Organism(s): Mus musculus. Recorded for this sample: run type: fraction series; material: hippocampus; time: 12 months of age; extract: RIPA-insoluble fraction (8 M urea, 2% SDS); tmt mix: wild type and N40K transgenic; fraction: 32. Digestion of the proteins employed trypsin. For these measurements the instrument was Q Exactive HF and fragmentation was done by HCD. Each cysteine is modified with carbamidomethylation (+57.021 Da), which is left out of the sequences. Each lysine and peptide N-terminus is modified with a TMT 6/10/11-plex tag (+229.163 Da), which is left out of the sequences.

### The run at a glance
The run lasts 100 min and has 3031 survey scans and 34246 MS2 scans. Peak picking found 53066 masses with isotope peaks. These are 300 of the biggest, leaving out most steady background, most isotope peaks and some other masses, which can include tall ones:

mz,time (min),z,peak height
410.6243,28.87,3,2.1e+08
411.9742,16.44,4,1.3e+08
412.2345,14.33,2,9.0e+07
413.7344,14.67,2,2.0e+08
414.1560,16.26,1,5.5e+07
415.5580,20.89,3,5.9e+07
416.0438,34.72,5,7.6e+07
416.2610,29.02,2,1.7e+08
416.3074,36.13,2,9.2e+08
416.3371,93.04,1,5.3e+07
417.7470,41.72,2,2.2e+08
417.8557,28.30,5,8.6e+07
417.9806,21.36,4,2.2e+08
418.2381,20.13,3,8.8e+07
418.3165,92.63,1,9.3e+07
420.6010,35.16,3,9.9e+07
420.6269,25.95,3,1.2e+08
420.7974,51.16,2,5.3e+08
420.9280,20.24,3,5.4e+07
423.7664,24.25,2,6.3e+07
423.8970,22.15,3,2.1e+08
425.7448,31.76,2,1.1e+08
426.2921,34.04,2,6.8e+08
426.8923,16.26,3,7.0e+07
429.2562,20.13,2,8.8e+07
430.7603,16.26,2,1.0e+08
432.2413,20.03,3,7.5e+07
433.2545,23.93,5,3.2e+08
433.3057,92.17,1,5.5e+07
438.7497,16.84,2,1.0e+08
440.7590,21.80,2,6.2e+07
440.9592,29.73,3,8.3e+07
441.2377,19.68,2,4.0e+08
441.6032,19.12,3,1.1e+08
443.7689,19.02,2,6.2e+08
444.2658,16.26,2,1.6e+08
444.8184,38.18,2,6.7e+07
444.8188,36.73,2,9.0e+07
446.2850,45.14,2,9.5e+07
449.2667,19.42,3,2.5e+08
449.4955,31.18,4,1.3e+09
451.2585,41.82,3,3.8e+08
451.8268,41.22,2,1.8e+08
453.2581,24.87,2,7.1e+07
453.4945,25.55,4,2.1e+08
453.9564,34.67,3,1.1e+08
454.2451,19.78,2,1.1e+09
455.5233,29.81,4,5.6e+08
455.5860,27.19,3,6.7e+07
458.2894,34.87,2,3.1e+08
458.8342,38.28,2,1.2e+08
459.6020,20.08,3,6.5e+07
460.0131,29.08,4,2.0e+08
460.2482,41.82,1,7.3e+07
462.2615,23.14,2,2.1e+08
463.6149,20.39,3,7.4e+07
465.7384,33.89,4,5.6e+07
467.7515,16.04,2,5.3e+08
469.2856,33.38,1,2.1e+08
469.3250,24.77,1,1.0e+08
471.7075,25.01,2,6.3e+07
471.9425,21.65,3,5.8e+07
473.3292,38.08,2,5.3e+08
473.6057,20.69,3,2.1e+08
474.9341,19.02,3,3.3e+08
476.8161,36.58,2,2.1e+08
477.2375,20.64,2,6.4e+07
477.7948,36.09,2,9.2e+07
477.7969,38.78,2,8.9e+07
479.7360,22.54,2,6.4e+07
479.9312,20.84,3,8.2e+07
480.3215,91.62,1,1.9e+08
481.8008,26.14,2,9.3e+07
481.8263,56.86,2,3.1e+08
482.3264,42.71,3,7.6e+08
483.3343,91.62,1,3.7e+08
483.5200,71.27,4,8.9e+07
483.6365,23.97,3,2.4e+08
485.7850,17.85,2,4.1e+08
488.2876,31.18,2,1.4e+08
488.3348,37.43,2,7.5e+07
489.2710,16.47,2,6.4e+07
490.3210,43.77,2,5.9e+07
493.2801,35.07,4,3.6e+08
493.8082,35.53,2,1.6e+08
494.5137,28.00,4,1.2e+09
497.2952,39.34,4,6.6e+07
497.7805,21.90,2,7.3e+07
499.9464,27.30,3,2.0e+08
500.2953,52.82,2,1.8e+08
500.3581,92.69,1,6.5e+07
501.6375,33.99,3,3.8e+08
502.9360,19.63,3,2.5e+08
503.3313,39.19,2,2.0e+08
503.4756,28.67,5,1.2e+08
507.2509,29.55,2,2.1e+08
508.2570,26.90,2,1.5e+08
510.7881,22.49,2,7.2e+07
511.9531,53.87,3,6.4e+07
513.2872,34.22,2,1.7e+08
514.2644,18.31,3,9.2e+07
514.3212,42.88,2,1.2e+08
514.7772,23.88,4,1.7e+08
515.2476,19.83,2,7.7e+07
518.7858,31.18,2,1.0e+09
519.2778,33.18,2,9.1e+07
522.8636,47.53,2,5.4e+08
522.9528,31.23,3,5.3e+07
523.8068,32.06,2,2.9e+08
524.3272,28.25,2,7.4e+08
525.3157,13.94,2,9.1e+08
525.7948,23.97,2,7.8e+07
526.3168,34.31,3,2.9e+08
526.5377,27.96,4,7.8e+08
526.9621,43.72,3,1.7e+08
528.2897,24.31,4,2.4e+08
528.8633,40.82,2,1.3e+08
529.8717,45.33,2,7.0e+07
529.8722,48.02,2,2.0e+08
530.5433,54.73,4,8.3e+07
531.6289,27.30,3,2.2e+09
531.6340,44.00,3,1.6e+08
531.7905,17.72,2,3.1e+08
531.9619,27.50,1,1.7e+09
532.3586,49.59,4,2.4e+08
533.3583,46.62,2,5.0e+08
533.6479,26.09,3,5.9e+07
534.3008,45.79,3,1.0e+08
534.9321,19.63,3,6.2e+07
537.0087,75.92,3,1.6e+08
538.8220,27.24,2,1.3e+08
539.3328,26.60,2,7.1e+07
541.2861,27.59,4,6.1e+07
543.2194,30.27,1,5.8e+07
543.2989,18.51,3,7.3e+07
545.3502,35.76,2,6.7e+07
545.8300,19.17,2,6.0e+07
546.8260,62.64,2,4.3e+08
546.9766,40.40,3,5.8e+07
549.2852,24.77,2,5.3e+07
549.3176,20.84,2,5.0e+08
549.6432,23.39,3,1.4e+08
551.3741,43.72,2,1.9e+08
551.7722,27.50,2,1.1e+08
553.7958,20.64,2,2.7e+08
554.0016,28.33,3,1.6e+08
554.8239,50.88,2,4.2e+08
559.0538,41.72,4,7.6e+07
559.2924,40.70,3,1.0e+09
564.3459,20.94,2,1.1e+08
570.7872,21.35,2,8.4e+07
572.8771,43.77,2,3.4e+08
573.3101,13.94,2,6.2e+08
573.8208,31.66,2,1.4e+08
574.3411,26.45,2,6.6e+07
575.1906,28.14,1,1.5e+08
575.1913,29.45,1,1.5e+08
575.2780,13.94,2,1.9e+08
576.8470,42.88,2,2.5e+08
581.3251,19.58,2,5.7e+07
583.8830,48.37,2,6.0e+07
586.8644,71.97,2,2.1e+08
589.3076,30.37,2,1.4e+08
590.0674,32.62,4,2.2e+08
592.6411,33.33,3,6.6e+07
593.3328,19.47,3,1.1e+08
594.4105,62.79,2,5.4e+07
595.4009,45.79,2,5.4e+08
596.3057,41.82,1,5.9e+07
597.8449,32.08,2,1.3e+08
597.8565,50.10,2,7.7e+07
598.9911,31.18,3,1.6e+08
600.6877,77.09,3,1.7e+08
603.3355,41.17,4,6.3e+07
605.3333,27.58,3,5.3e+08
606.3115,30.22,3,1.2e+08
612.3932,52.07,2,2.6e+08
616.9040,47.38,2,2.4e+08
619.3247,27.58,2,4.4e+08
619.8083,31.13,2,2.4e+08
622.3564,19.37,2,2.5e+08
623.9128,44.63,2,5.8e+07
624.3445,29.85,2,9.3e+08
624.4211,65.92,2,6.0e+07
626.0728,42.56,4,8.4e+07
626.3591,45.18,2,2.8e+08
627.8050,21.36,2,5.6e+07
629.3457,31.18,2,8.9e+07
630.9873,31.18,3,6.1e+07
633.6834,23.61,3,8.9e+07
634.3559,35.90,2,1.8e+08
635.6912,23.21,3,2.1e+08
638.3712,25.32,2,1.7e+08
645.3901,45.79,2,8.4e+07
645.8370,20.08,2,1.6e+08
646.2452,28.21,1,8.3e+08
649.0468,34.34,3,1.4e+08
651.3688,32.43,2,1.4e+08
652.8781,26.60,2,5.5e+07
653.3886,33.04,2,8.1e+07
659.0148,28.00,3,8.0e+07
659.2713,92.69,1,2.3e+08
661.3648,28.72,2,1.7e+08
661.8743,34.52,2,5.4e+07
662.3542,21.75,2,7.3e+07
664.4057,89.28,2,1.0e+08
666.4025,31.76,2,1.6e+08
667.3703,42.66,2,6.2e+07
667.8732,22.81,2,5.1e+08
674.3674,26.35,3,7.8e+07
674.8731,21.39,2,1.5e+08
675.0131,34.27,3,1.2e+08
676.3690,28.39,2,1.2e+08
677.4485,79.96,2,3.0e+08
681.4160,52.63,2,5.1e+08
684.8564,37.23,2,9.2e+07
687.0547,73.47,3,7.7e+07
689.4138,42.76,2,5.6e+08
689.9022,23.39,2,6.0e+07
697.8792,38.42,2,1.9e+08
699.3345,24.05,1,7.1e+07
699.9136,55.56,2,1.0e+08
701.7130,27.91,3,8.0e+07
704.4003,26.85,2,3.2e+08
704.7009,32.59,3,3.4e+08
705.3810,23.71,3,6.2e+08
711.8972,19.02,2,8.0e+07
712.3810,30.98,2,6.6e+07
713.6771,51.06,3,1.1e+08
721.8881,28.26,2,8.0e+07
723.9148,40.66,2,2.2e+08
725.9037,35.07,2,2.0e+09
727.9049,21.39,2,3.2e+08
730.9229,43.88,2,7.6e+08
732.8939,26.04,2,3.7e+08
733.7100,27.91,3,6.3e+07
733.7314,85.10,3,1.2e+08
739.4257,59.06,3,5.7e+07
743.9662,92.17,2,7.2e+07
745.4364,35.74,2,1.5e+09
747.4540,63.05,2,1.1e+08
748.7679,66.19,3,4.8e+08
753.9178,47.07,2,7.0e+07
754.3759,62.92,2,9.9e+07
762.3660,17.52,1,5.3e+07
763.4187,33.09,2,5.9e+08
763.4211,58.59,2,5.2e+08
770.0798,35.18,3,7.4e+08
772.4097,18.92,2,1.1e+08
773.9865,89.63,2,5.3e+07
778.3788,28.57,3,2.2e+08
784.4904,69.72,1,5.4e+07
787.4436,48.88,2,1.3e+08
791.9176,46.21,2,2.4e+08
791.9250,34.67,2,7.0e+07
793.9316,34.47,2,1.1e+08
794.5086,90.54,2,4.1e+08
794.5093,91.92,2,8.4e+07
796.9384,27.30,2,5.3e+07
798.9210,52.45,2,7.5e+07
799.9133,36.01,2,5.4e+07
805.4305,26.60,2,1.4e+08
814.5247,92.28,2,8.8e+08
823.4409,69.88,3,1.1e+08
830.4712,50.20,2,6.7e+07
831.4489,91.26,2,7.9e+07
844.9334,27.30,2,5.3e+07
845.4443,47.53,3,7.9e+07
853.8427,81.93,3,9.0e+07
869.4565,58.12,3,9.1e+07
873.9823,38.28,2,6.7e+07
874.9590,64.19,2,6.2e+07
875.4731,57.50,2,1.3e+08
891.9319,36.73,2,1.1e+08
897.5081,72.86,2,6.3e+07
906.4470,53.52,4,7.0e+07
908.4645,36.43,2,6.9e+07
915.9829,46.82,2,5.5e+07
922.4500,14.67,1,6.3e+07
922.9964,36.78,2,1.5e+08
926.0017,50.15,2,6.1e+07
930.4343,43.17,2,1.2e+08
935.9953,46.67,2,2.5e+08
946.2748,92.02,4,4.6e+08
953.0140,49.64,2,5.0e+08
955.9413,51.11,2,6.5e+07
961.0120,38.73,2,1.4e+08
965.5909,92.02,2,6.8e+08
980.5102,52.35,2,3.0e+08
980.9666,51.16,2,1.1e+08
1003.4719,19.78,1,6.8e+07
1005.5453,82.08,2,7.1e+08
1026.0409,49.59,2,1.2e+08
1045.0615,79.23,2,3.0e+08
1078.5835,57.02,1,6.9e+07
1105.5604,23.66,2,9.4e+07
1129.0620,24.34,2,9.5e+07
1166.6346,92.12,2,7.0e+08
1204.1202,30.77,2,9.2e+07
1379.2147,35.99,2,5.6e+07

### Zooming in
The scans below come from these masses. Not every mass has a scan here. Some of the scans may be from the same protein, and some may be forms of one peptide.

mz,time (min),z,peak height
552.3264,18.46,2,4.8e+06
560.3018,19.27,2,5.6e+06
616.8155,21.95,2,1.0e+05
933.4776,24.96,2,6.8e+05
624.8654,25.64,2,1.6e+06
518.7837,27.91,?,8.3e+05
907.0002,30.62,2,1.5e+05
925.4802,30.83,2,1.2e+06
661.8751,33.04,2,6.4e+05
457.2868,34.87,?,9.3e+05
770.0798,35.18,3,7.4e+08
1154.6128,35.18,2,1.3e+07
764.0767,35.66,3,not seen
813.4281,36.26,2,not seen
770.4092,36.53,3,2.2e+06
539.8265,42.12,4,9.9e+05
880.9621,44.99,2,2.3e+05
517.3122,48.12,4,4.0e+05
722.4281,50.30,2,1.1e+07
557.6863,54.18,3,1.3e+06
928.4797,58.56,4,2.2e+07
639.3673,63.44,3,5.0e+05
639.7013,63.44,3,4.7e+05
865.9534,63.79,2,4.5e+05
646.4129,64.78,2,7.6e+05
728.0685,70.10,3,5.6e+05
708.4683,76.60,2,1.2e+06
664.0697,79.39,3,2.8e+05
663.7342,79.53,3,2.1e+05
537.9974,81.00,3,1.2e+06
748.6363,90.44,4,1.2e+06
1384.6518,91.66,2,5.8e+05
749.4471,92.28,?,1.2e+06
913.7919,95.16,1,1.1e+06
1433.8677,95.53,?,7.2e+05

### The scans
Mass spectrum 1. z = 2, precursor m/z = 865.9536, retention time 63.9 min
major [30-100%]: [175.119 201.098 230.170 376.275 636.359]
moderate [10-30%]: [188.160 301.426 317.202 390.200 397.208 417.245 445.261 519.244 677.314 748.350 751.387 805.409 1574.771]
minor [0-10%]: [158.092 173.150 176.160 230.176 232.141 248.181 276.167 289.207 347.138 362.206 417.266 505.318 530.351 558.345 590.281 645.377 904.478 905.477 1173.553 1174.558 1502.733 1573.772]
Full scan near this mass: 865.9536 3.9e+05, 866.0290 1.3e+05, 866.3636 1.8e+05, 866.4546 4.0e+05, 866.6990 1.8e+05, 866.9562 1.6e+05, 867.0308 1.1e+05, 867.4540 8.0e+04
Matched peaks: 175.119 = y(1) | 417.245 = y(3) | 1173.553 = y(10) | 317.202 = b(1) | 445.261 = b(2) | 558.345 = b(3) | 645.377 = b(4) | 805.409 = b(5) | 904.478 = b(6) | 158.092 = y(1)-NH3 | 289.207 = a(1) | 417.266 = a(2) | 530.351 = a(3) | 347.138 = int SCV | 230.170 = cleaved tag | 905.477 = b(6) isotope
Sequence: SQLSCVVVD(-18.01)DIER
Reliability: 45%
Next best: SQLSCVVVDD(-18.01)IER 45%
From: Vesicle-fusing ATPase (Nsf, P46460)

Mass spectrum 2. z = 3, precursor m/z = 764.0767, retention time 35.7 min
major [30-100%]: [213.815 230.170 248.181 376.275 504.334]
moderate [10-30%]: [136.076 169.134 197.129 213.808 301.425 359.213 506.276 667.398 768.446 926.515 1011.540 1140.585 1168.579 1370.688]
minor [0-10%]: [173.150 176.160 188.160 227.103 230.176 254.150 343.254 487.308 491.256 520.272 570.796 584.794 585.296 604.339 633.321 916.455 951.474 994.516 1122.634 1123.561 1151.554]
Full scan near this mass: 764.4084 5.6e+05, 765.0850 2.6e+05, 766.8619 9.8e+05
Matched peaks: 376.275 = y(1) | 504.334 = y(2) | 667.398 = y(3) | 768.446 = y(4) | 926.515 = y(6) | 1122.634 = y(8) | 343.254 = b(1) | 520.272 = b(7) 2+ | 1168.579 = b(8) | 584.794 = b(8) 2+ | 633.321 = b(9) 2+ | 487.308 = y(2)-NH3 | 951.474 = b(6)-NH3 | 1151.554 = b(8)-NH3 | 1140.585 = a(8) | 254.150 = int PVG | 136.076 = Imm-Y | 230.170 = cleaved tag | 585.296 = b(8) 2+ isotope
Sequence: LRED(-18.01)ENAEPVGTTYQK
Reliability: 65%
Next best: LRE(-18.01)DENAEPVGTTYQK 10%; LREDE(-18.01)NAEPVGTTYQK 10%
From: Drebrin (Dbn1, Q9QXS6)

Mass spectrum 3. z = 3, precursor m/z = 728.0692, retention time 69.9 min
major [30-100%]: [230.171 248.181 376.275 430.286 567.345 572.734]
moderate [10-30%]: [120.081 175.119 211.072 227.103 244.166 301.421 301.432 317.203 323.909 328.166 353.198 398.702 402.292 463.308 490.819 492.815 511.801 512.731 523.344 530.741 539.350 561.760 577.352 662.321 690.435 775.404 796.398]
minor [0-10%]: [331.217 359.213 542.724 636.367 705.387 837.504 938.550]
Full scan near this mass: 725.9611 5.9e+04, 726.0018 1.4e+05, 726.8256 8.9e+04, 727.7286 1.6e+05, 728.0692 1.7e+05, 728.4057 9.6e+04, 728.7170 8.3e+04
Matched peaks: 376.275 = y(1) | 523.344 = y(2) | 359.213 = b(1) | 662.321 = b(4) | 775.404 = b(5) | 331.217 = a(1) | 120.081 = Imm-F | 230.171 = cleaved tag
Sequence: ESSELLRIEQEDFK at M+1
Reliability: 80%
Next best: anything else 20%
From: Rap guanine nucleotide exchange factor 4 (Rapgef4, Q9EQZ6), if the peptide is right

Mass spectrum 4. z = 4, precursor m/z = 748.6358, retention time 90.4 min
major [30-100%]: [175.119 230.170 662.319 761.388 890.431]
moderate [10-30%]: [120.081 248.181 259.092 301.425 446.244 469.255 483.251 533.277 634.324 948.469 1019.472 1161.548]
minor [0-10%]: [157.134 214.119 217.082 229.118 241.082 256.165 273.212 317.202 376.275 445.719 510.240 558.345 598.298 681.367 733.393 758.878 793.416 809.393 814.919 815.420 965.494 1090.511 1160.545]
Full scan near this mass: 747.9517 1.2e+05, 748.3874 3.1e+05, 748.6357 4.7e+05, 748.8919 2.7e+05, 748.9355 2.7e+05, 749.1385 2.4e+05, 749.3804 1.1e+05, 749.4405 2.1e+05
Matched peaks: 175.119 = y(1) | 469.255 = y(3) | 598.298 = y(4) | 965.494 = y(7) | 483.251 = y(7) 2+ | 317.202 = b(1) | 446.244 = b(2) | 533.277 = b(3) | 662.319 = b(4) | 761.388 = b(5) | 890.431 = b(6) | 1019.472 = b(7) | 1090.511 = b(8) | 1161.548 = b(9) | 948.469 = y(7)-NH3 | 1160.545 = y(9)-NH3 | 814.919 = y(13)-NH3 2+ | 634.324 = a(4) | 733.393 = a(5) | 214.119 = int AAA | 217.082 = int ES | 229.118 = int EV | 241.082 = int EE-H2O | 256.165 = int AAI | 259.092 = int EE | 120.081 = Imm-F | 230.170 = cleaved tag | 815.420 = y(13)-NH3 2+ isotope
Sequence: SESEVEEAAAIIAQRPDNPREFFR at M+1
Reliability: 85%
Next best: anything else 15%
From: Drebrin (Dbn1, Q9QXS6)

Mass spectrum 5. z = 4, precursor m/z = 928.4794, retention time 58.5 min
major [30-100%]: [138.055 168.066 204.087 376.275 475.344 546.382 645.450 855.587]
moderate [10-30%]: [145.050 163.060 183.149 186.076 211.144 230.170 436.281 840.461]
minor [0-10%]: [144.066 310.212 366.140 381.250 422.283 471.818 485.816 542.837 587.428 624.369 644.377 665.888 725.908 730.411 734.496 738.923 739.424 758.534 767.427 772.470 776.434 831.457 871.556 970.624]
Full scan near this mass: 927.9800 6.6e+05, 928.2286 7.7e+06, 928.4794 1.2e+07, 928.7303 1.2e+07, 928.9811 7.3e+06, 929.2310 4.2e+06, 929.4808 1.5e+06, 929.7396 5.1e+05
Matched peaks: no ion series assigned
Sequence: no confident match

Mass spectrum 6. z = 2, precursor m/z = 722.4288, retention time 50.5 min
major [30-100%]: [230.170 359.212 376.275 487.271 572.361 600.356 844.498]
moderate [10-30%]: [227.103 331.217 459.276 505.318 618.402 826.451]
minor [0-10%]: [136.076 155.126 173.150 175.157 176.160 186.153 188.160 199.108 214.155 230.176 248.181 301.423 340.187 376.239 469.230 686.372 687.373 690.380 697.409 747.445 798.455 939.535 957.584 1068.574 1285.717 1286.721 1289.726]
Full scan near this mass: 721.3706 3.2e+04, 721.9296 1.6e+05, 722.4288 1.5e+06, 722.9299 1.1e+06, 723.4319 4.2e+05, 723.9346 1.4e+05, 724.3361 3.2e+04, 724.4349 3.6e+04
Matched peaks: 376.275 = y(1) | 505.318 = y(2) | 618.402 = y(3) | 747.445 = y(4) | 844.498 = y(5) | 957.584 = y(6) | 359.212 = b(1) | 487.271 = b(2) | 600.356 = b(3) | 697.409 = b(4) | 826.451 = b(5) | 939.535 = b(6) | 1068.574 = b(7) | 331.217 = a(1) | 459.276 = a(2) | 572.361 = a(3) | 798.455 = a(5) | 199.108 = int PE-CO | 227.103 = int PE | 340.187 = int LPE | 469.230 = int PELE | 230.170 = cleaved tag
Sequence: EQLPELEK
Reliability: 99%
Next best: none in contention
From: Rap guanine nucleotide exchange factor 4 (Rapgef4, Q9EQZ6)

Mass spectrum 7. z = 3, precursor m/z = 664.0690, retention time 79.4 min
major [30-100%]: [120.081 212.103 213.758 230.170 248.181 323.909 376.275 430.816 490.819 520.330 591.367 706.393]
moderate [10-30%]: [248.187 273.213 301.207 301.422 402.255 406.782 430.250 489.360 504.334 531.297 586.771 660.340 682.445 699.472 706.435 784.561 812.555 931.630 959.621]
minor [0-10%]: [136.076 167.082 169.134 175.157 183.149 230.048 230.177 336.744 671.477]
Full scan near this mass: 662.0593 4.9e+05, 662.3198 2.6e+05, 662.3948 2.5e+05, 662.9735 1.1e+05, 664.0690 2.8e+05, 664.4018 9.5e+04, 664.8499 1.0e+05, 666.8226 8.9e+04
Matched peaks: 376.275 = y(1) | 520.330 = y(3) | 591.367 = y(4) | 706.393 = y(5) | 699.472 = b(4) | 812.555 = b(5) | 406.782 = b(5) 2+ | 959.621 = b(6) | 682.445 = b(4)-NH3 | 671.477 = a(4) | 784.561 = a(5) | 931.630 = a(6) | 120.081 = Imm-F | 230.170 = cleaved tag
Sequence: RTLVLFPNIDAGSK at M+1
Reliability: 98%
Next best: none in contention
From: Bifunctional UDP-N-acetylglucosamine 2-epimerase/N-acetylmannosamine kinase (Gne, Q91WG8)

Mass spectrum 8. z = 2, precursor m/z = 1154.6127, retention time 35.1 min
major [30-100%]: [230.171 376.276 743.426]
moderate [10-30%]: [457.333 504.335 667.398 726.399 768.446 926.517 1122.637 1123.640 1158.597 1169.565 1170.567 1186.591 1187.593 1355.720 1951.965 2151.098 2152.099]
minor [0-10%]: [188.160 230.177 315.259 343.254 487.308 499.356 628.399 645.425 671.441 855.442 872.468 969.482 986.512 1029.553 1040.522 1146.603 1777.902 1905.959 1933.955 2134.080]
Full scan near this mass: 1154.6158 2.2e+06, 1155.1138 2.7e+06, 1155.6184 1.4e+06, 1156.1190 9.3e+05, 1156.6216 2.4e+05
Matched peaks: 376.276 = y(1) | 504.335 = y(2) | 667.398 = y(3) | 768.446 = y(4) | 926.517 = y(6) | 1122.637 = y(8) | 343.254 = b(1) | 499.356 = b(2) | 628.399 = b(3) | 743.426 = b(4) | 872.468 = b(5) | 986.512 = b(6) | 1186.591 = b(8) | 487.308 = y(2)-NH3 | 726.399 = b(4)-NH3 | 855.442 = b(5)-NH3 | 969.482 = b(6)-NH3 | 1040.522 = b(7)-NH3 | 1169.565 = b(8)-NH3 | 315.259 = a(1) | 1158.597 = a(8) | 230.171 = cleaved tag | 1123.640 = y(8) isotope | 1170.567 = b(8)-NH3 isotope | 1187.593 = b(8) isotope
Sequence: LREDENAEPVGTTYQK
Reliability: 99%
Next best: none in contention
From: Drebrin (Dbn1, Q9QXS6)

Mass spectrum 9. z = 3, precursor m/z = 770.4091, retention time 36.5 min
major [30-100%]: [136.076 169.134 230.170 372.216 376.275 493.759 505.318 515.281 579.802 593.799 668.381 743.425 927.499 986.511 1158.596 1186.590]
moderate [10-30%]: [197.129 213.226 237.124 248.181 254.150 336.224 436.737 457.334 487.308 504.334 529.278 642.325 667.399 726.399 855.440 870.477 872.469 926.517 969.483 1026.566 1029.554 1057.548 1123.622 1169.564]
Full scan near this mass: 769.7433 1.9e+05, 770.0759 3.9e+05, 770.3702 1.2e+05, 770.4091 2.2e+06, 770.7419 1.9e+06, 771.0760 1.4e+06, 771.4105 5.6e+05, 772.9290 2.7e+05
Compared with scan 8, the neutral mass is about 0.99 Da heavier. Shared peaks include scan 8's b(4), b(5), b(6), b(8) and y(1). Moved by the same mass: scan 8's y(2) to 505.318, y(3) to 668.381, y(6) to 927.499, y(8) to 1123.622.
Matched peaks: 376.275 = y(1) | 505.318 = y(2) | 668.381 = y(3) | 870.477 = y(5) | 927.499 = y(6) | 1026.566 = y(7) | 1123.622 = y(8) | 743.425 = b(4) | 372.216 = b(4) 2+ | 872.469 = b(5) | 436.737 = b(5) 2+ | 986.511 = b(6) | 493.759 = b(6) 2+ | 1057.548 = b(7) | 529.278 = b(7) 2+ | 1186.590 = b(8) | 593.799 = b(8) 2+ | 642.325 = b(9) 2+ | 487.308 = y(2)-H2O | 726.399 = b(4)-NH3 | 855.440 = b(5)-NH3 | 969.483 = b(6)-NH3 | 1169.564 = b(8)-NH3 | 1029.554 = a(7) | 1158.596 = a(8) | 169.134 = int PV-CO | 197.129 = int PV | 254.150 = int PVG | 136.076 = Imm-Y | 230.170 = cleaved tag
Sequence: LREDENAEPVGTTYQ(+0.98)K
Reliability: 95%
Next best: none in contention
From: Drebrin (Dbn1, Q9QXS6)

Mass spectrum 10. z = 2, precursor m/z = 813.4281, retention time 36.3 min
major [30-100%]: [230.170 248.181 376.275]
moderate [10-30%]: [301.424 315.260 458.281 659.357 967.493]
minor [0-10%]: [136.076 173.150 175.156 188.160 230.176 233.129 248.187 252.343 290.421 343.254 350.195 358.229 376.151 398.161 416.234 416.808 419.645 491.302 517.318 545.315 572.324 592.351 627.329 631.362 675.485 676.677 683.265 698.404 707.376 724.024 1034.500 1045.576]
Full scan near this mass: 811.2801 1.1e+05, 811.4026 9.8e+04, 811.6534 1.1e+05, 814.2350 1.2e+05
Matched peaks: 376.275 = y(1) | 491.302 = y(2) | 592.351 = y(3) | 707.376 = y(4) | 967.493 = y(6) | 343.254 = b(1) | 458.281 = b(2) | 545.315 = b(3) | 659.357 = b(4) | 1034.500 = b(7) | 315.260 = a(1) | 517.318 = a(3) | 631.362 = a(4) | 376.151 = int PYD | 136.076 = Imm-Y | 230.170 = cleaved tag
Sequence: IDSNPYDTDK
Reliability: 99%
Next best: none in contention
From: Vesicle-fusing ATPase (Nsf, P46460)

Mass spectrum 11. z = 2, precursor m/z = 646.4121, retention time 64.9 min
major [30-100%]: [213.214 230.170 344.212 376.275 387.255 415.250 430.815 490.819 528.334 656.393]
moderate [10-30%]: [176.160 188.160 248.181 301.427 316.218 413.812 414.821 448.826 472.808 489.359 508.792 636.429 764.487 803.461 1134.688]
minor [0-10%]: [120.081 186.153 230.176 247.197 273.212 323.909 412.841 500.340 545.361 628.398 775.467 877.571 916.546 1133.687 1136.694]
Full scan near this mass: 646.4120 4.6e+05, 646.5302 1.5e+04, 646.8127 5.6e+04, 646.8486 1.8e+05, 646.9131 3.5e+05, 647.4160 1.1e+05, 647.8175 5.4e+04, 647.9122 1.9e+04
Matched peaks: 376.275 = y(1) | 489.359 = y(2) | 636.429 = y(3) | 764.487 = y(4) | 877.571 = y(5) | 344.212 = b(1) | 415.250 = b(2) | 528.334 = b(3) | 656.393 = b(4) | 803.461 = b(5) | 916.546 = b(6) | 316.218 = a(1) | 387.255 = a(2) | 500.340 = a(3) | 628.398 = a(4) | 775.467 = a(5) | 120.081 = Imm-F | 230.170 = cleaved tag
Sequence: NALQFIK
Reliability: 99%
Next best: none in contention
From: Phosphorylase b kinase regulatory subunit beta (Phkb, Q7TSH2)

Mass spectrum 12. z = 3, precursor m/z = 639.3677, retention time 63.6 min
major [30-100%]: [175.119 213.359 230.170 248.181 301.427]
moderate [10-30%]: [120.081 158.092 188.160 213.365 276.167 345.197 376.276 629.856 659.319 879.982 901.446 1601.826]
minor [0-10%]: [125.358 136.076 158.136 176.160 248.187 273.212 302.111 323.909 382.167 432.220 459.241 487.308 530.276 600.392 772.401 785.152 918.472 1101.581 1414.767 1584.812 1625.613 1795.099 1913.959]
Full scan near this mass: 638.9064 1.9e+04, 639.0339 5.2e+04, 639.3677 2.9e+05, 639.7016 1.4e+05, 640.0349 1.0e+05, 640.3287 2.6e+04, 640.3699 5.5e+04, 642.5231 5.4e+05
Matched peaks: 175.119 = y(1) | 432.220 = y(3) | 345.197 = b(1) | 459.241 = b(2) | 530.276 = b(3) | 659.319 = b(4) | 772.401 = b(5) | 901.446 = b(6) | 629.856 = b(7) 2+ | 158.092 = y(1)-NH3 | 600.392 = int LEK | 230.170 = cleaved tag
Sequence: DNAELEKLIQER
Reliability: 99%
Next best: none in contention

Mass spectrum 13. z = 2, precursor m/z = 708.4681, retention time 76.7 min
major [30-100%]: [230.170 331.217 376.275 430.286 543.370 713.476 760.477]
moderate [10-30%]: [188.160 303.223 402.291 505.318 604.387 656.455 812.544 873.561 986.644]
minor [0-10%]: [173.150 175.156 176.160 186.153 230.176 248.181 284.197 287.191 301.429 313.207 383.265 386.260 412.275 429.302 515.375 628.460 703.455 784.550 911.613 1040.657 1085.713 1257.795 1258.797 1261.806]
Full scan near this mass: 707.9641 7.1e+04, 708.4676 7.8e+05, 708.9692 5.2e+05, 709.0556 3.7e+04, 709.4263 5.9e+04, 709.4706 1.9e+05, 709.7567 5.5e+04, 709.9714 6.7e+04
Matched peaks: 376.275 = y(1) | 505.318 = y(2) | 604.387 = y(3) | 703.455 = y(4) | 760.477 = y(5) | 873.561 = y(6) | 986.644 = y(7) | 1085.713 = y(8) | 331.217 = b(1) | 430.286 = b(2) | 543.370 = b(3) | 656.455 = b(4) | 713.476 = b(5) | 812.544 = b(6) | 911.613 = b(7) | 1040.657 = b(8) | 412.275 = b(2)-H2O | 303.223 = a(1) | 402.291 = a(2) | 515.375 = a(3) | 628.460 = a(4) | 784.550 = a(6) | 284.197 = int LLG | 383.265 = int VLLG | 230.170 = cleaved tag
Sequence: TVLLGVVEK
Reliability: 99%
Next best: none in contention
From: UPF0606 protein KIAA1549 (Kiaa1549, Q68FD9)

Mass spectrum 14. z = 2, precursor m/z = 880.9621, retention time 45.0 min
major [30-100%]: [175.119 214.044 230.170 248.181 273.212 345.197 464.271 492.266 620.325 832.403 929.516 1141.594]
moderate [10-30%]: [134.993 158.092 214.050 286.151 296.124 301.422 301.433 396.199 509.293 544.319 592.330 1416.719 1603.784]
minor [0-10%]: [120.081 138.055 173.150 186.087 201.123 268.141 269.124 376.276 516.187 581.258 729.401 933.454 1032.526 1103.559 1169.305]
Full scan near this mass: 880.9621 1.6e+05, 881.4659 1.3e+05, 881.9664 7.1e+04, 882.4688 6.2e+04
Matched peaks: 175.119 = y(1) | 544.319 = y(4) | 729.401 = y(6) | 929.516 = y(8) | 1141.594 = y(10) | 1416.719 = y(12) | 345.197 = b(1) | 492.266 = b(2) | 620.325 = b(3) | 832.403 = b(5) | 933.454 = b(6) | 1032.526 = b(7) | 1103.559 = b(8) | 158.092 = y(1)-NH3 | 286.151 = y(2)-NH3 | 464.271 = a(2) | 592.330 = a(3) | 186.087 = int AN | 201.123 = int TV | 120.081 = Imm-F | 230.170 = cleaved tag
Sequence: DFQPDTVANIQQR
Reliability: 99%
Next best: none in contention
From: UPF0606 protein KIAA1549 (Kiaa1549, Q68FD9)

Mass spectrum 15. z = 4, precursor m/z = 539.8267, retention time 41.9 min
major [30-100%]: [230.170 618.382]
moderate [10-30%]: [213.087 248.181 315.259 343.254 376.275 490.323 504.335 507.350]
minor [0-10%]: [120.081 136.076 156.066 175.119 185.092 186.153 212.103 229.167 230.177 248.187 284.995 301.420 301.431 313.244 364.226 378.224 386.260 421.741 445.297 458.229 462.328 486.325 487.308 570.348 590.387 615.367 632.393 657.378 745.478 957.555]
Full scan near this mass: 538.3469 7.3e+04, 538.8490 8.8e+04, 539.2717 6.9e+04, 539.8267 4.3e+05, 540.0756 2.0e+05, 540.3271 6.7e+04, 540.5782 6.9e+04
Matched peaks: 376.275 = y(1) | 504.335 = y(2) | 632.393 = y(3) | 745.478 = y(4) | 957.555 = y(6) | 343.254 = b(1) | 490.323 = b(2) | 618.382 = b(3) | 378.224 = b(4) 2+ | 421.741 = b(5) 2+ | 486.325 = y(2)-H2O | 487.308 = y(2)-NH3 | 615.367 = y(3)-NH3 | 315.259 = a(1) | 462.328 = a(2) | 590.387 = a(3) | 185.092 = int PD-CO | 213.087 = int PD | 445.297 = int SK | 570.348 = int KPD | 657.378 = int SKPD | 120.081 = Imm-F | 230.170 = cleaved tag
Sequence: IFQHSKPDLQQK
Reliability: 99%
Next best: none in contention
From: Neuroblastoma amplified sequence (Nbas, E9Q411)

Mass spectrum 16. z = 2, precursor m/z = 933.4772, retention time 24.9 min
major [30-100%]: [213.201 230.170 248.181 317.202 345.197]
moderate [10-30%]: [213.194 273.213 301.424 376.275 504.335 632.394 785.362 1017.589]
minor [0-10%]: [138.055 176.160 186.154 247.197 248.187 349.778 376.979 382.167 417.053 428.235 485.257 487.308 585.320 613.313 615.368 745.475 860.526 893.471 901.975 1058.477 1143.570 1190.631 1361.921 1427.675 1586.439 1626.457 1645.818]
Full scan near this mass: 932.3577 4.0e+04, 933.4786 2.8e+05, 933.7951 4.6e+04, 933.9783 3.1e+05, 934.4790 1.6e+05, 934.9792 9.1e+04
Matched peaks: 376.275 = y(1) | 504.335 = y(2) | 632.394 = y(3) | 745.475 = y(4) | 1017.589 = y(7) | 345.197 = b(1) | 487.308 = y(2)-NH3 | 615.368 = y(3)-NH3 | 428.235 = b(2)-CH4SO | 485.257 = b(3)-CH4SO | 613.313 = b(4)-CH4SO | 785.362 = b(6)-CH4SO | 317.202 = a(1) | 230.170 = cleaved tag
Sequence: DM(+15.99)GQGDASNLQQK
Reliability: 99%
Next best: none in contention
From: Large neutral amino acids transporter small subunit 1 (Slc7a5, Q9Z127)

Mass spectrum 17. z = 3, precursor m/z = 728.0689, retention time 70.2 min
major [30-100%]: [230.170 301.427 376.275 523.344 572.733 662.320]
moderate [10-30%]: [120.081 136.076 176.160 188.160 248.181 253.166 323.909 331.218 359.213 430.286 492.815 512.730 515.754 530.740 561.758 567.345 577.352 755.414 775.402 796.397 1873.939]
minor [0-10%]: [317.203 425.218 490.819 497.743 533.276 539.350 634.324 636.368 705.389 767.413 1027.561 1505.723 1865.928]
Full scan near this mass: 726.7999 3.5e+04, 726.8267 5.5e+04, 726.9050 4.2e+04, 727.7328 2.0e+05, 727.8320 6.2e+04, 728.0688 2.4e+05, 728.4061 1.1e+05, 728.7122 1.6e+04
Matched peaks: 376.275 = y(1) | 523.344 = y(2) | 767.413 = y(4) | 359.213 = b(1) | 533.276 = b(3) | 662.320 = b(4) | 775.402 = b(5) | 1027.561 = b(7)-NH3 | 331.218 = a(1) | 634.324 = a(4) | 120.081 = Imm-F | 230.170 = cleaved tag
Sequence: ESSELLRIEQEDFK at M+1
Reliability: 99%
Next best: none in contention
From: Rap guanine nucleotide exchange factor 4 (Rapgef4, Q9EQZ6)

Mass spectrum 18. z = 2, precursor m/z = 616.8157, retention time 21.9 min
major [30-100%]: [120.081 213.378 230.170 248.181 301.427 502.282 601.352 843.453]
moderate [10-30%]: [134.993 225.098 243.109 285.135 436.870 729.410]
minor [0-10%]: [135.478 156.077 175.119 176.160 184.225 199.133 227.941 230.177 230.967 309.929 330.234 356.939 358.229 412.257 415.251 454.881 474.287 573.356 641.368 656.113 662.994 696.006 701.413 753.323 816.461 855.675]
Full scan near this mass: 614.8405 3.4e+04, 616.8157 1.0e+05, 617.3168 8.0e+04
Matched peaks: 243.109 = y(2) | 358.229 = b(1) | 415.251 = b(2) | 502.282 = b(3) | 601.352 = b(4) | 729.410 = b(5) | 843.453 = b(6) | 225.098 = y(2)-H2O | 330.234 = a(1) | 474.287 = a(3) | 573.356 = a(4) | 701.413 = a(5) | 285.135 = int FH | 120.081 = Imm-F | 230.170 = cleaved tag
Sequence: QGSVQNFHS
Reliability: 99%
Next best: none in contention
From: UPF0606 protein KIAA1549 (Kiaa1549, Q68FD9)

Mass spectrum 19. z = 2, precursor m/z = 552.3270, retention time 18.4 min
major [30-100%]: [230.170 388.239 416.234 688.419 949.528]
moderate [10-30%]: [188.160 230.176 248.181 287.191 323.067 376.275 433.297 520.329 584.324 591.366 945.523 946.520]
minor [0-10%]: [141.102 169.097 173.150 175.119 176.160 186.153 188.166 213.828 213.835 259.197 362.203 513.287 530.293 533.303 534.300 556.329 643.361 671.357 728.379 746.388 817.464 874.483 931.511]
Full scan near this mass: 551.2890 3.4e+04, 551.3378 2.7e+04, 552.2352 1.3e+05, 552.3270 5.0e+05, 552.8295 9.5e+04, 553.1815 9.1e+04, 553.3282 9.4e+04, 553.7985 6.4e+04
Matched peaks: 376.275 = y(1) | 433.297 = y(2) | 520.329 = y(3) | 591.366 = y(4) | 688.419 = y(5) | 817.464 = y(6) | 287.191 = b(1) | 416.234 = b(2) | 513.287 = b(3) | 584.324 = b(4) | 671.357 = b(5) | 728.379 = b(6) | 259.197 = a(1) | 388.239 = a(2) | 556.329 = a(4) | 643.361 = a(5) | 141.102 = int PA-CO | 169.097 = int PA | 230.170 = cleaved tag
Sequence: GEPASGK
Reliability: 99%
Next best: none in contention
From: Vesicle-fusing ATPase (Nsf, P46460)

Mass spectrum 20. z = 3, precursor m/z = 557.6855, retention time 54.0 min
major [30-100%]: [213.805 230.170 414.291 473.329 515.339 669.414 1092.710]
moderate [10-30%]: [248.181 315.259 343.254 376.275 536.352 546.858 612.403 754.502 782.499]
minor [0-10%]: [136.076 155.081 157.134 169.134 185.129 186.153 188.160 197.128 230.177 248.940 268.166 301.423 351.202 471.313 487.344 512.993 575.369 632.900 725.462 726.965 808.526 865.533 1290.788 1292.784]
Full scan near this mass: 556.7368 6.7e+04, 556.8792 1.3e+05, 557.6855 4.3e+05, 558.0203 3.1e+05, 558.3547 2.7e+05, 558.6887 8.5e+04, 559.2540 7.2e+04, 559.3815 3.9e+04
Matched peaks: 376.275 = y(1) | 473.329 = y(2) | 343.254 = b(1) | 414.291 = b(2) | 515.339 = b(3) | 669.414 = b(5) | 782.499 = b(6) | 1092.710 = y(8)-CH4SO | 865.533 = b(7)-CH4SO | 315.259 = a(1) | 487.344 = a(3) | 754.502 = a(6) | 536.352 = precursor-CH4SO 3+ | 155.081 = int PG | 268.166 = int PGL | 230.170 = cleaved tag
Sequence: LATPGLM(+15.99)IRPK
Reliability: 99%
Next best: none in contention
From: Sodium/potassium-transporting ATPase subunit beta-2 (Atp1b2, P14231)

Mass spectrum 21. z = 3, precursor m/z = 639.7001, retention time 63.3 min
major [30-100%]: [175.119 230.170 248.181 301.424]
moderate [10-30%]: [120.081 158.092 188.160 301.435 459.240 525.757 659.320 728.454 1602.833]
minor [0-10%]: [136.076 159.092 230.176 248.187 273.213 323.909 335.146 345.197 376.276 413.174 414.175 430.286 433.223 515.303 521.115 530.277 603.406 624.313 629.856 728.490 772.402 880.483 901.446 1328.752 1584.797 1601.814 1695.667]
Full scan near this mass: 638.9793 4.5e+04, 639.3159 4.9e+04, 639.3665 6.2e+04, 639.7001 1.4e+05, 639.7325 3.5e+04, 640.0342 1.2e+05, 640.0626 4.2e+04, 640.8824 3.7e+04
Matched peaks: 175.119 = y(1) | 345.197 = b(1) | 459.240 = b(2) | 530.277 = b(3) | 659.320 = b(4) | 772.402 = b(5) | 901.446 = b(6) | 629.856 = b(7) 2+ | 158.092 = y(1)-NH3 | 230.170 = cleaved tag
Sequence: DNAELEKLIQER at M+1
Reliability: 95%
Next best: none in contention

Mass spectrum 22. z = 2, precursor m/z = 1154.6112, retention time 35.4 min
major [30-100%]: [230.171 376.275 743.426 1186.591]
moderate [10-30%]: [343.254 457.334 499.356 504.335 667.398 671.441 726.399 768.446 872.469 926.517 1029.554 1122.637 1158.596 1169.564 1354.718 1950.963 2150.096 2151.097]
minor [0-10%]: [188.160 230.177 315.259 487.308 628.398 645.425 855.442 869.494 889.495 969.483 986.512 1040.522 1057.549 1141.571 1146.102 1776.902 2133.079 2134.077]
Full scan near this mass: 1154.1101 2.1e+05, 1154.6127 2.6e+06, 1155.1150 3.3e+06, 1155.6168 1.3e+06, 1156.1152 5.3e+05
The same precursor as scan 8 and at about the same time. Recurring here: that scan's b(6), b(8), y(1), y(2), y(3), y(4), y(6) and y(8).
Matched peaks: 376.275 = y(1) | 504.335 = y(2) | 667.398 = y(3) | 768.446 = y(4) | 869.494 = y(5) | 926.517 = y(6) | 1122.637 = y(8) | 343.254 = b(1) | 499.356 = b(2) | 628.398 = b(3) | 743.426 = b(4) | 872.469 = b(5) | 986.512 = b(6) | 1057.549 = b(7) | 1186.591 = b(8) | 487.308 = y(2)-NH3 | 726.399 = b(4)-NH3 | 855.442 = b(5)-NH3 | 969.483 = b(6)-NH3 | 1040.522 = b(7)-NH3 | 1169.564 = b(8)-NH3 | 315.259 = a(1) | 1029.554 = a(7) | 1158.596 = a(8) | 1146.102 = precursor-NH3 2+ | 230.171 = cleaved tag
Sequence: LREDENAEPVGTTYQK
Reliability: 99%
Next best: none in contention
From: Drebrin (Dbn1, Q9QXS6)

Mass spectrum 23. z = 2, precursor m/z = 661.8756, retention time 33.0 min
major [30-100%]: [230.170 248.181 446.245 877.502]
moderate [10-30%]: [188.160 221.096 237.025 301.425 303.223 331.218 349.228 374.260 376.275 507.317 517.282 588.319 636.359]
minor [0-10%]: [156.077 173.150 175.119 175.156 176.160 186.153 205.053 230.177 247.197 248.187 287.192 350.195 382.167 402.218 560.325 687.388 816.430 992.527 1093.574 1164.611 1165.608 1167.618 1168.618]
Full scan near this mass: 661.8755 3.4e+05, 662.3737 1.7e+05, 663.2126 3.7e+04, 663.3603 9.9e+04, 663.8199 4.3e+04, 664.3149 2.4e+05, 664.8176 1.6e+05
Matched peaks: 376.275 = y(1) | 507.317 = y(2) | 636.359 = y(3) | 877.502 = y(6) | 992.527 = y(7) | 331.218 = b(1) | 446.245 = b(2) | 517.282 = b(3) | 588.319 = b(4) | 687.388 = b(5) | 816.430 = b(6) | 303.223 = a(1) | 560.325 = a(4) | 230.170 = cleaved tag
Sequence: TDAAVEMK
Reliability: 99%
Next best: none in contention
From: Drebrin (Dbn1, Q9QXS6)

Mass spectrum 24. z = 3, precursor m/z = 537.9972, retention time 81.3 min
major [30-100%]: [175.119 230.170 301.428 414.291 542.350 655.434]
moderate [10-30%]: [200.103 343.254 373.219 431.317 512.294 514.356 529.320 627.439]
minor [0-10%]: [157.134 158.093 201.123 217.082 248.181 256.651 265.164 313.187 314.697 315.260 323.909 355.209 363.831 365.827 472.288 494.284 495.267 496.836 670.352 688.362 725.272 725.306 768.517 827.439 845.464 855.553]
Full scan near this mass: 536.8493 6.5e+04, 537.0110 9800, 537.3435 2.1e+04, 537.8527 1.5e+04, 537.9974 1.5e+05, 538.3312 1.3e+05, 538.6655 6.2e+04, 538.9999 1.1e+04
Matched peaks: 175.119 = y(1) | 529.320 = y(4) | 265.164 = y(4) 2+ | 314.697 = y(5) 2+ | 343.254 = b(1) | 414.291 = b(2) | 542.350 = b(3) | 655.434 = b(4) | 768.517 = b(5) | 855.553 = b(6) | 158.093 = y(1)-NH3 | 512.294 = y(4)-NH3 | 256.651 = y(4)-NH3 2+ | 827.439 = y(7)-NH3 | 315.260 = a(1) | 514.356 = a(3) | 627.439 = a(4) | 200.103 = int AQ | 201.123 = int LS | 217.082 = int SE | 313.187 = int AQL | 355.209 = int PTR | 230.170 = cleaved tag
Sequence: LAQLLSEVPTRR
Reliability: 99%
Next best: none in contention
From: UPF0606 protein KIAA1549 (Kiaa1549, Q68FD9)

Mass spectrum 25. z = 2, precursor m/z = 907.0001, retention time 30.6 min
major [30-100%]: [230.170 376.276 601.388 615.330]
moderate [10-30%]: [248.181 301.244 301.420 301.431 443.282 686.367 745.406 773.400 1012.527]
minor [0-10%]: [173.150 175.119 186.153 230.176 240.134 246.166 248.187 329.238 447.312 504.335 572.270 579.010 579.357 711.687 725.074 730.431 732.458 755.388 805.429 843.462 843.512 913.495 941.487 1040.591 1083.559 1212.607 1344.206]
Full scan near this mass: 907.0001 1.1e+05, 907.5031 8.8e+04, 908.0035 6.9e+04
Matched peaks: 376.276 = y(1) | 447.312 = y(2) | 504.335 = y(3) | 601.388 = y(4) | 730.431 = y(5) | 1040.591 = y(9) | 329.238 = b(1) | 443.282 = b(2) | 615.330 = b(4) | 686.367 = b(5) | 773.400 = b(6) | 941.487 = b(8) | 1012.527 = b(9) | 1083.559 = b(10) | 1212.607 = b(11) | 755.388 = b(6)-H2O | 301.244 = a(1) | 745.406 = a(6) | 913.495 = a(8) | 240.134 = int PAA | 230.170 = cleaved tag
Sequence: VNGDASPAAAEPGAK
Reliability: 99%
Next best: none in contention
From: Myristoylated alanine-rich C-kinase substrate (Marcks, P26645)

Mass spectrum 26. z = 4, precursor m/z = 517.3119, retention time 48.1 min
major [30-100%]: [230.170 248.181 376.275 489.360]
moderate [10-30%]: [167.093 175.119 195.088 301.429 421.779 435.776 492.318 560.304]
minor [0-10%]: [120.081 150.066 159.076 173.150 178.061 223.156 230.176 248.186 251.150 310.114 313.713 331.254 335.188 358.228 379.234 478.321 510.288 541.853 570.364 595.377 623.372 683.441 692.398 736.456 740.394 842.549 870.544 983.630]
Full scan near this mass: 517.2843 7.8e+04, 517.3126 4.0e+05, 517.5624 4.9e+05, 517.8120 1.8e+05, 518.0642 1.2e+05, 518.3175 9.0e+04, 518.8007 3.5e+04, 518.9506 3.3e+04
Matched peaks: 376.275 = y(1) | 489.360 = y(2) | 313.713 = y(3) 2+ | 683.441 = y(4) | 358.228 = b(1) | 692.398 = int GNYK | 230.170 = cleaved tag
Sequence: QLGGNYKYGHIK at M+1
Reliability: 80%
Next best: anything else 20%

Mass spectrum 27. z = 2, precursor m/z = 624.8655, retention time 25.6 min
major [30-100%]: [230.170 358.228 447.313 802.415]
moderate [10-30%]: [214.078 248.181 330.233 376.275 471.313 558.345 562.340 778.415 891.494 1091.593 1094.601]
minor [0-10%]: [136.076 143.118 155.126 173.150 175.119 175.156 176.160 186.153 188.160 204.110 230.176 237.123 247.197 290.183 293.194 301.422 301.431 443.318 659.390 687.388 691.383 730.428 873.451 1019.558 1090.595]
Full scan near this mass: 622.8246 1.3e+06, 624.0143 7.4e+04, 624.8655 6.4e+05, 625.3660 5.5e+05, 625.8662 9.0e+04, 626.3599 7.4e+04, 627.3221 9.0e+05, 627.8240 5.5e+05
Matched peaks: 376.275 = y(1) | 447.313 = y(2) | 562.340 = y(3) | 691.383 = y(4) | 778.415 = y(5) | 891.494 = y(6) | 358.228 = b(1) | 471.313 = b(2) | 558.345 = b(3) | 687.388 = b(4) | 802.415 = b(5) | 873.451 = b(6) | 330.233 = a(1) | 443.318 = a(2) | 659.390 = a(4) | 230.170 = cleaved tag
Sequence: QISEDAK
Reliability: 99%
Next best: none in contention
From: Rap guanine nucleotide exchange factor 4 (Rapgef4, Q9EQZ6)

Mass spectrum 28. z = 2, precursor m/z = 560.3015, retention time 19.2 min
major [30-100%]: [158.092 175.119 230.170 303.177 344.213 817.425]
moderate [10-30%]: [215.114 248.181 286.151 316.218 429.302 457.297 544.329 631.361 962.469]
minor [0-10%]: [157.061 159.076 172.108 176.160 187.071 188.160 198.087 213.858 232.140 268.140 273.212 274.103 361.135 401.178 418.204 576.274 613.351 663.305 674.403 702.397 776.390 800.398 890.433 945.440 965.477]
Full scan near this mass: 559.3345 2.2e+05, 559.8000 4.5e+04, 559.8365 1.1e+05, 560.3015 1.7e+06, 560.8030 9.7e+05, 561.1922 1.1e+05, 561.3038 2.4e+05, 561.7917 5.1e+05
Matched peaks: 175.119 = y(1) | 232.140 = y(2) | 303.177 = y(3) | 418.204 = y(4) | 576.274 = y(6) | 663.305 = y(7) | 776.390 = y(8) | 344.213 = b(1) | 457.297 = b(2) | 544.329 = b(3) | 631.361 = b(4) | 702.397 = b(5) | 817.425 = b(6) | 158.092 = y(1)-NH3 | 215.114 = y(2)-NH3 | 286.151 = y(3)-NH3 | 401.178 = y(4)-NH3 | 613.351 = b(4)-H2O | 800.398 = b(6)-NH3 | 316.218 = a(1) | 429.302 = a(2) | 674.403 = a(5) | 159.076 = int SA | 187.071 = int AD | 274.103 = int SAD | 361.135 = int SSAD | 230.170 = cleaved tag
Sequence: NLSSADAGR
Reliability: 99%
Next best: none in contention
From: Plakophilin-1 (Pkp1, P97350)

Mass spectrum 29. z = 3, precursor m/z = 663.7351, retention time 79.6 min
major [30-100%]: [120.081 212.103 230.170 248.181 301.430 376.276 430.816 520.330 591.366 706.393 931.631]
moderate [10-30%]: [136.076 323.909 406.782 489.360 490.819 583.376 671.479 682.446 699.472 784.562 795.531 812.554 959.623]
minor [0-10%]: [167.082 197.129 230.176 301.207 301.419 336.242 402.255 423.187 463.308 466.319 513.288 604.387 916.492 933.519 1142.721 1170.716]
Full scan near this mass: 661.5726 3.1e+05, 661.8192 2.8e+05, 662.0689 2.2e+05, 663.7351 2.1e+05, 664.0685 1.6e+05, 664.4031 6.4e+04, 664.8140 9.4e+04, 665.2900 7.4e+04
Matched peaks: 376.276 = y(1) | 463.308 = y(2) | 520.330 = y(3) | 591.366 = y(4) | 706.393 = y(5) | 933.519 = y(7) | 699.472 = b(4) | 812.554 = b(5) | 406.782 = b(5) 2+ | 959.623 = b(6) | 1170.716 = b(8) | 916.492 = y(7)-NH3 | 583.376 = b(3)-NH3 | 682.446 = b(4)-NH3 | 795.531 = b(5)-NH3 | 671.479 = a(4) | 784.562 = a(5) | 931.631 = a(6) | 1142.721 = a(8) | 212.103 = int PN | 120.081 = Imm-F | 230.170 = cleaved tag
Sequence: RTLVLFPNIDAGSK
Reliability: 99%
Next best: none in contention
From: Bifunctional UDP-N-acetylglucosamine 2-epimerase/N-acetylmannosamine kinase (Gne, Q91WG8)

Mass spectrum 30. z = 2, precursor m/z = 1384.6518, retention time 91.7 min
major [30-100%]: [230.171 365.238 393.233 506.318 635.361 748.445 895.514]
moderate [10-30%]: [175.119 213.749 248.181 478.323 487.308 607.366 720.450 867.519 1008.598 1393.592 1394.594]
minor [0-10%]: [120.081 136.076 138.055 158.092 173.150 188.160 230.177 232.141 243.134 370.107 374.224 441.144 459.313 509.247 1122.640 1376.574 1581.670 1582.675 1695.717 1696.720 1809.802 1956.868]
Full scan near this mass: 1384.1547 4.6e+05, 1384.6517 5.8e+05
Matched peaks: 175.119 = y(1) | 232.141 = y(2) | 509.247 = y(5) | 393.233 = b(1) | 506.318 = b(2) | 635.361 = b(3) | 748.445 = b(4) | 895.514 = b(5) | 1008.598 = b(6) | 1122.640 = b(7) | 158.092 = y(1)-NH3 | 365.238 = a(1) | 478.323 = a(2) | 607.366 = a(3) | 720.450 = a(4) | 867.519 = a(5) | 243.134 = int IE | 120.081 = Imm-F | 136.076 = Imm-Y | 230.171 = cleaved tag
Sequence: YIELFLNSTP(+15.99)GGGSGMGGSGMGGYGR at M+1
Reliability: 60%
Next best: YIELFLNSTPGGGSGM(+15.99)GGSGMGGYGR at M+1 15%; YIELFLNSTPGGGSGMGGSGM(+15.99)GGYGR at M+1 10%
From: Heterogeneous nuclear ribonucleoprotein H3 (Hnrnph3, D3Z3N4)

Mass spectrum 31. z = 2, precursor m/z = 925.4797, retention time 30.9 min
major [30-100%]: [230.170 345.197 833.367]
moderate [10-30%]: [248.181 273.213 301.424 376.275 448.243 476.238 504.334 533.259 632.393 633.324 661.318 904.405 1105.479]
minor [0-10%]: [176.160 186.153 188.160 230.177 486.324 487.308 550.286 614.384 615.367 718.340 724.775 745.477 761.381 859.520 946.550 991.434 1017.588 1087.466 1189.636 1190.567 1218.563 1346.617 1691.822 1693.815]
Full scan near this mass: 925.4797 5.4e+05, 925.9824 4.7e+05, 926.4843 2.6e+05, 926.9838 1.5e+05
Against scan 16, the neutral mass is about 16.00 Da lighter. The peaks in common include scan 16's b(1), y(1), y(2), y(3), y(4) and y(7).
Matched peaks: 376.275 = y(1) | 504.334 = y(2) | 632.393 = y(3) | 745.477 = y(4) | 859.520 = y(5) | 946.550 = y(6) | 1017.588 = y(7) | 1189.636 = y(9) | 345.197 = b(1) | 476.238 = b(2) | 533.259 = b(3) | 661.318 = b(4) | 718.340 = b(5) | 833.367 = b(6) | 904.405 = b(7) | 991.434 = b(8) | 1105.479 = b(9) | 1218.563 = b(10) | 1346.617 = b(11) | 486.324 = y(2)-H2O | 487.308 = y(2)-NH3 | 614.384 = y(3)-H2O | 615.367 = y(3)-NH3 | 1087.466 = b(9)-H2O | 448.243 = a(2) | 633.324 = a(4) | 1190.567 = a(10) | 230.170 = cleaved tag
Sequence: DMGQGDASNLQQK
Reliability: 99%
Next best: none in contention
From: Large neutral amino acids transporter small subunit 1 (Slc7a5, Q9Z127)

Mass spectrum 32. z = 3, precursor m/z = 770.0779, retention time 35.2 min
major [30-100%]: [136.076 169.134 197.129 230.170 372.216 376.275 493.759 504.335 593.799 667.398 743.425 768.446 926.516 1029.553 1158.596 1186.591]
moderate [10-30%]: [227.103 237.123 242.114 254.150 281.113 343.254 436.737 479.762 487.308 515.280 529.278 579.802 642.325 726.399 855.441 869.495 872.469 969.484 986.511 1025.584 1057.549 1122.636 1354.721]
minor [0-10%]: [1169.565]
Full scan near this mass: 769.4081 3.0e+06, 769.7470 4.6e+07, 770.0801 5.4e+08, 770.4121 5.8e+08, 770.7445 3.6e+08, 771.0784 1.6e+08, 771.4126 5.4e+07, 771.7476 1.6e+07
Same neutral mass as scan 8, at another charge and at about the same time. Recurring here: scan 8's b(6), b(8), y(1), y(2), y(3), y(4), y(6) and y(8).
Matched peaks: 376.275 = y(1) | 504.335 = y(2) | 667.398 = y(3) | 768.446 = y(4) | 869.495 = y(5) | 926.516 = y(6) | 1025.584 = y(7) | 1122.636 = y(8) | 343.254 = b(1) | 743.425 = b(4) | 372.216 = b(4) 2+ | 872.469 = b(5) | 436.737 = b(5) 2+ | 986.511 = b(6) | 493.759 = b(6) 2+ | 1057.549 = b(7) | 529.278 = b(7) 2+ | 1186.591 = b(8) | 593.799 = b(8) 2+ | 642.325 = b(9) 2+ | 487.308 = y(2)-NH3 | 726.399 = b(4)-NH3 | 855.441 = b(5)-NH3 | 969.484 = b(6)-NH3 | 1169.565 = b(8)-NH3 | 1029.553 = a(7) | 1158.596 = a(8) | 169.134 = int PV-CO | 197.129 = int PV | 227.103 = int EP | 254.150 = int PVG | 136.076 = Imm-Y | 230.170 = cleaved tag
Sequence: LREDENAEPVGTTYQK
Reliability: 99%
Next best: none in contention
From: Drebrin (Dbn1, Q9QXS6)

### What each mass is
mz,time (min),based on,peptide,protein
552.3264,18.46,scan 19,GEPASGK,Nsf
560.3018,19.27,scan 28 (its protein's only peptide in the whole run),NLSSADAGR,Pkp1 (rests on one peptide)
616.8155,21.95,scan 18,QGSVQNFHS,Kiaa1549
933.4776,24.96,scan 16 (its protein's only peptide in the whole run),DM(+15.99)GQGDASNLQQK,Slc7a5 (rests on one peptide)
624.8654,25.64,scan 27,QISEDAK,Rapgef4
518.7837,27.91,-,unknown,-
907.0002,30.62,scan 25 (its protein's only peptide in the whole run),VNGDASPAAAEPGAK,Marcks (rests on one peptide)
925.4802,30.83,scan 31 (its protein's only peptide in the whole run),DMGQGDASNLQQK,Slc7a5 (rests on one peptide)
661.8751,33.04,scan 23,TDAAVEMK,Dbn1
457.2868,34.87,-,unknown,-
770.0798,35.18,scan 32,LREDENAEPVGTTYQK,Dbn1
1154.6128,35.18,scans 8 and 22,LREDENAEPVGTTYQK,Dbn1
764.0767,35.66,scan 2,LRED(-18.01)ENAEPVGTTYQK (site uncertain),Dbn1
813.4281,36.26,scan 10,IDSNPYDTDK,Nsf
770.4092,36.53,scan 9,LREDENAEPVGTTYQ(+0.98)K,Dbn1
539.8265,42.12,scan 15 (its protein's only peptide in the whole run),IFQHSKPDLQQK,Nbas (rests on one peptide)
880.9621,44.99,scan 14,DFQPDTVANIQQR,Kiaa1549
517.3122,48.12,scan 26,QLGGNYKYGHIK at M+1 (uncertain),-
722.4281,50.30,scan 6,EQLPELEK,Rapgef4
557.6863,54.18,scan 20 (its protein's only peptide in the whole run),LATPGLM(+15.99)IRPK,Atp1b2 (rests on one peptide)
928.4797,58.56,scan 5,unknown,-
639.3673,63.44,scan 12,DNAELEKLIQER,-
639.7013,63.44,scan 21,DNAELEKLIQER at M+1,-
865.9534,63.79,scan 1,SQLSCVVVD(-18.01)DIER (site uncertain),Nsf
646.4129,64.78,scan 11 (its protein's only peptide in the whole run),NALQFIK,Phkb (rests on one peptide)
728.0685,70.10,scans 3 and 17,ESSELLRIEQEDFK at M+1,Rapgef4
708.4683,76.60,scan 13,TVLLGVVEK,Kiaa1549
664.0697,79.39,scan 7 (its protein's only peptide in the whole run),RTLVLFPNIDAGSK at M+1,Gne (rests on one peptide)
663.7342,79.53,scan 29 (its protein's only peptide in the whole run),RTLVLFPNIDAGSK,Gne (rests on one peptide)
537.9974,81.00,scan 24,LAQLLSEVPTRR,Kiaa1549
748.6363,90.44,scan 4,SESEVEEAAAIIAQRPDNPREFFR at M+1,Dbn1
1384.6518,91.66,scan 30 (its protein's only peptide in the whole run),YIELFLNSTP(+15.99)GGGSGMGGSGMGGYGR at M+1 (site uncertain),Hnrnph3 (rests on one peptide)
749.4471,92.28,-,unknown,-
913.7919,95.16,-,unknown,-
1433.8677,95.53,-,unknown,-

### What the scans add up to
- Scans 1, 10 and 19: 3 peptides of Vesicle-fusing ATPase (Nsf, P46460). These scans cover residues 107-116, 162-168 and 595-607 of its 744 residues.
- Scans 2, 4, 8, 9, 22, 23 and 32: 3 peptides of Drebrin (Dbn1, Q9QXS6). These scans cover residues 150-173 and 272-295 of its 706 residues.
- Scans 6, 17 and 27: 3 peptides of Rap guanine nucleotide exchange factor 4 (Rapgef4, Q9EQZ6). These scans cover residues 131-144, 621-628 and 632-638 of its 1011 residues. Scan 3 may belong here too.
- Scans 13, 14, 18 and 24: 4 peptides of UPF0606 protein KIAA1549 (Kiaa1549, Q68FD9). These scans cover residues 1162-1170, 1185-1196, 1319-1331 and 1932-1940 of its 1940 residues.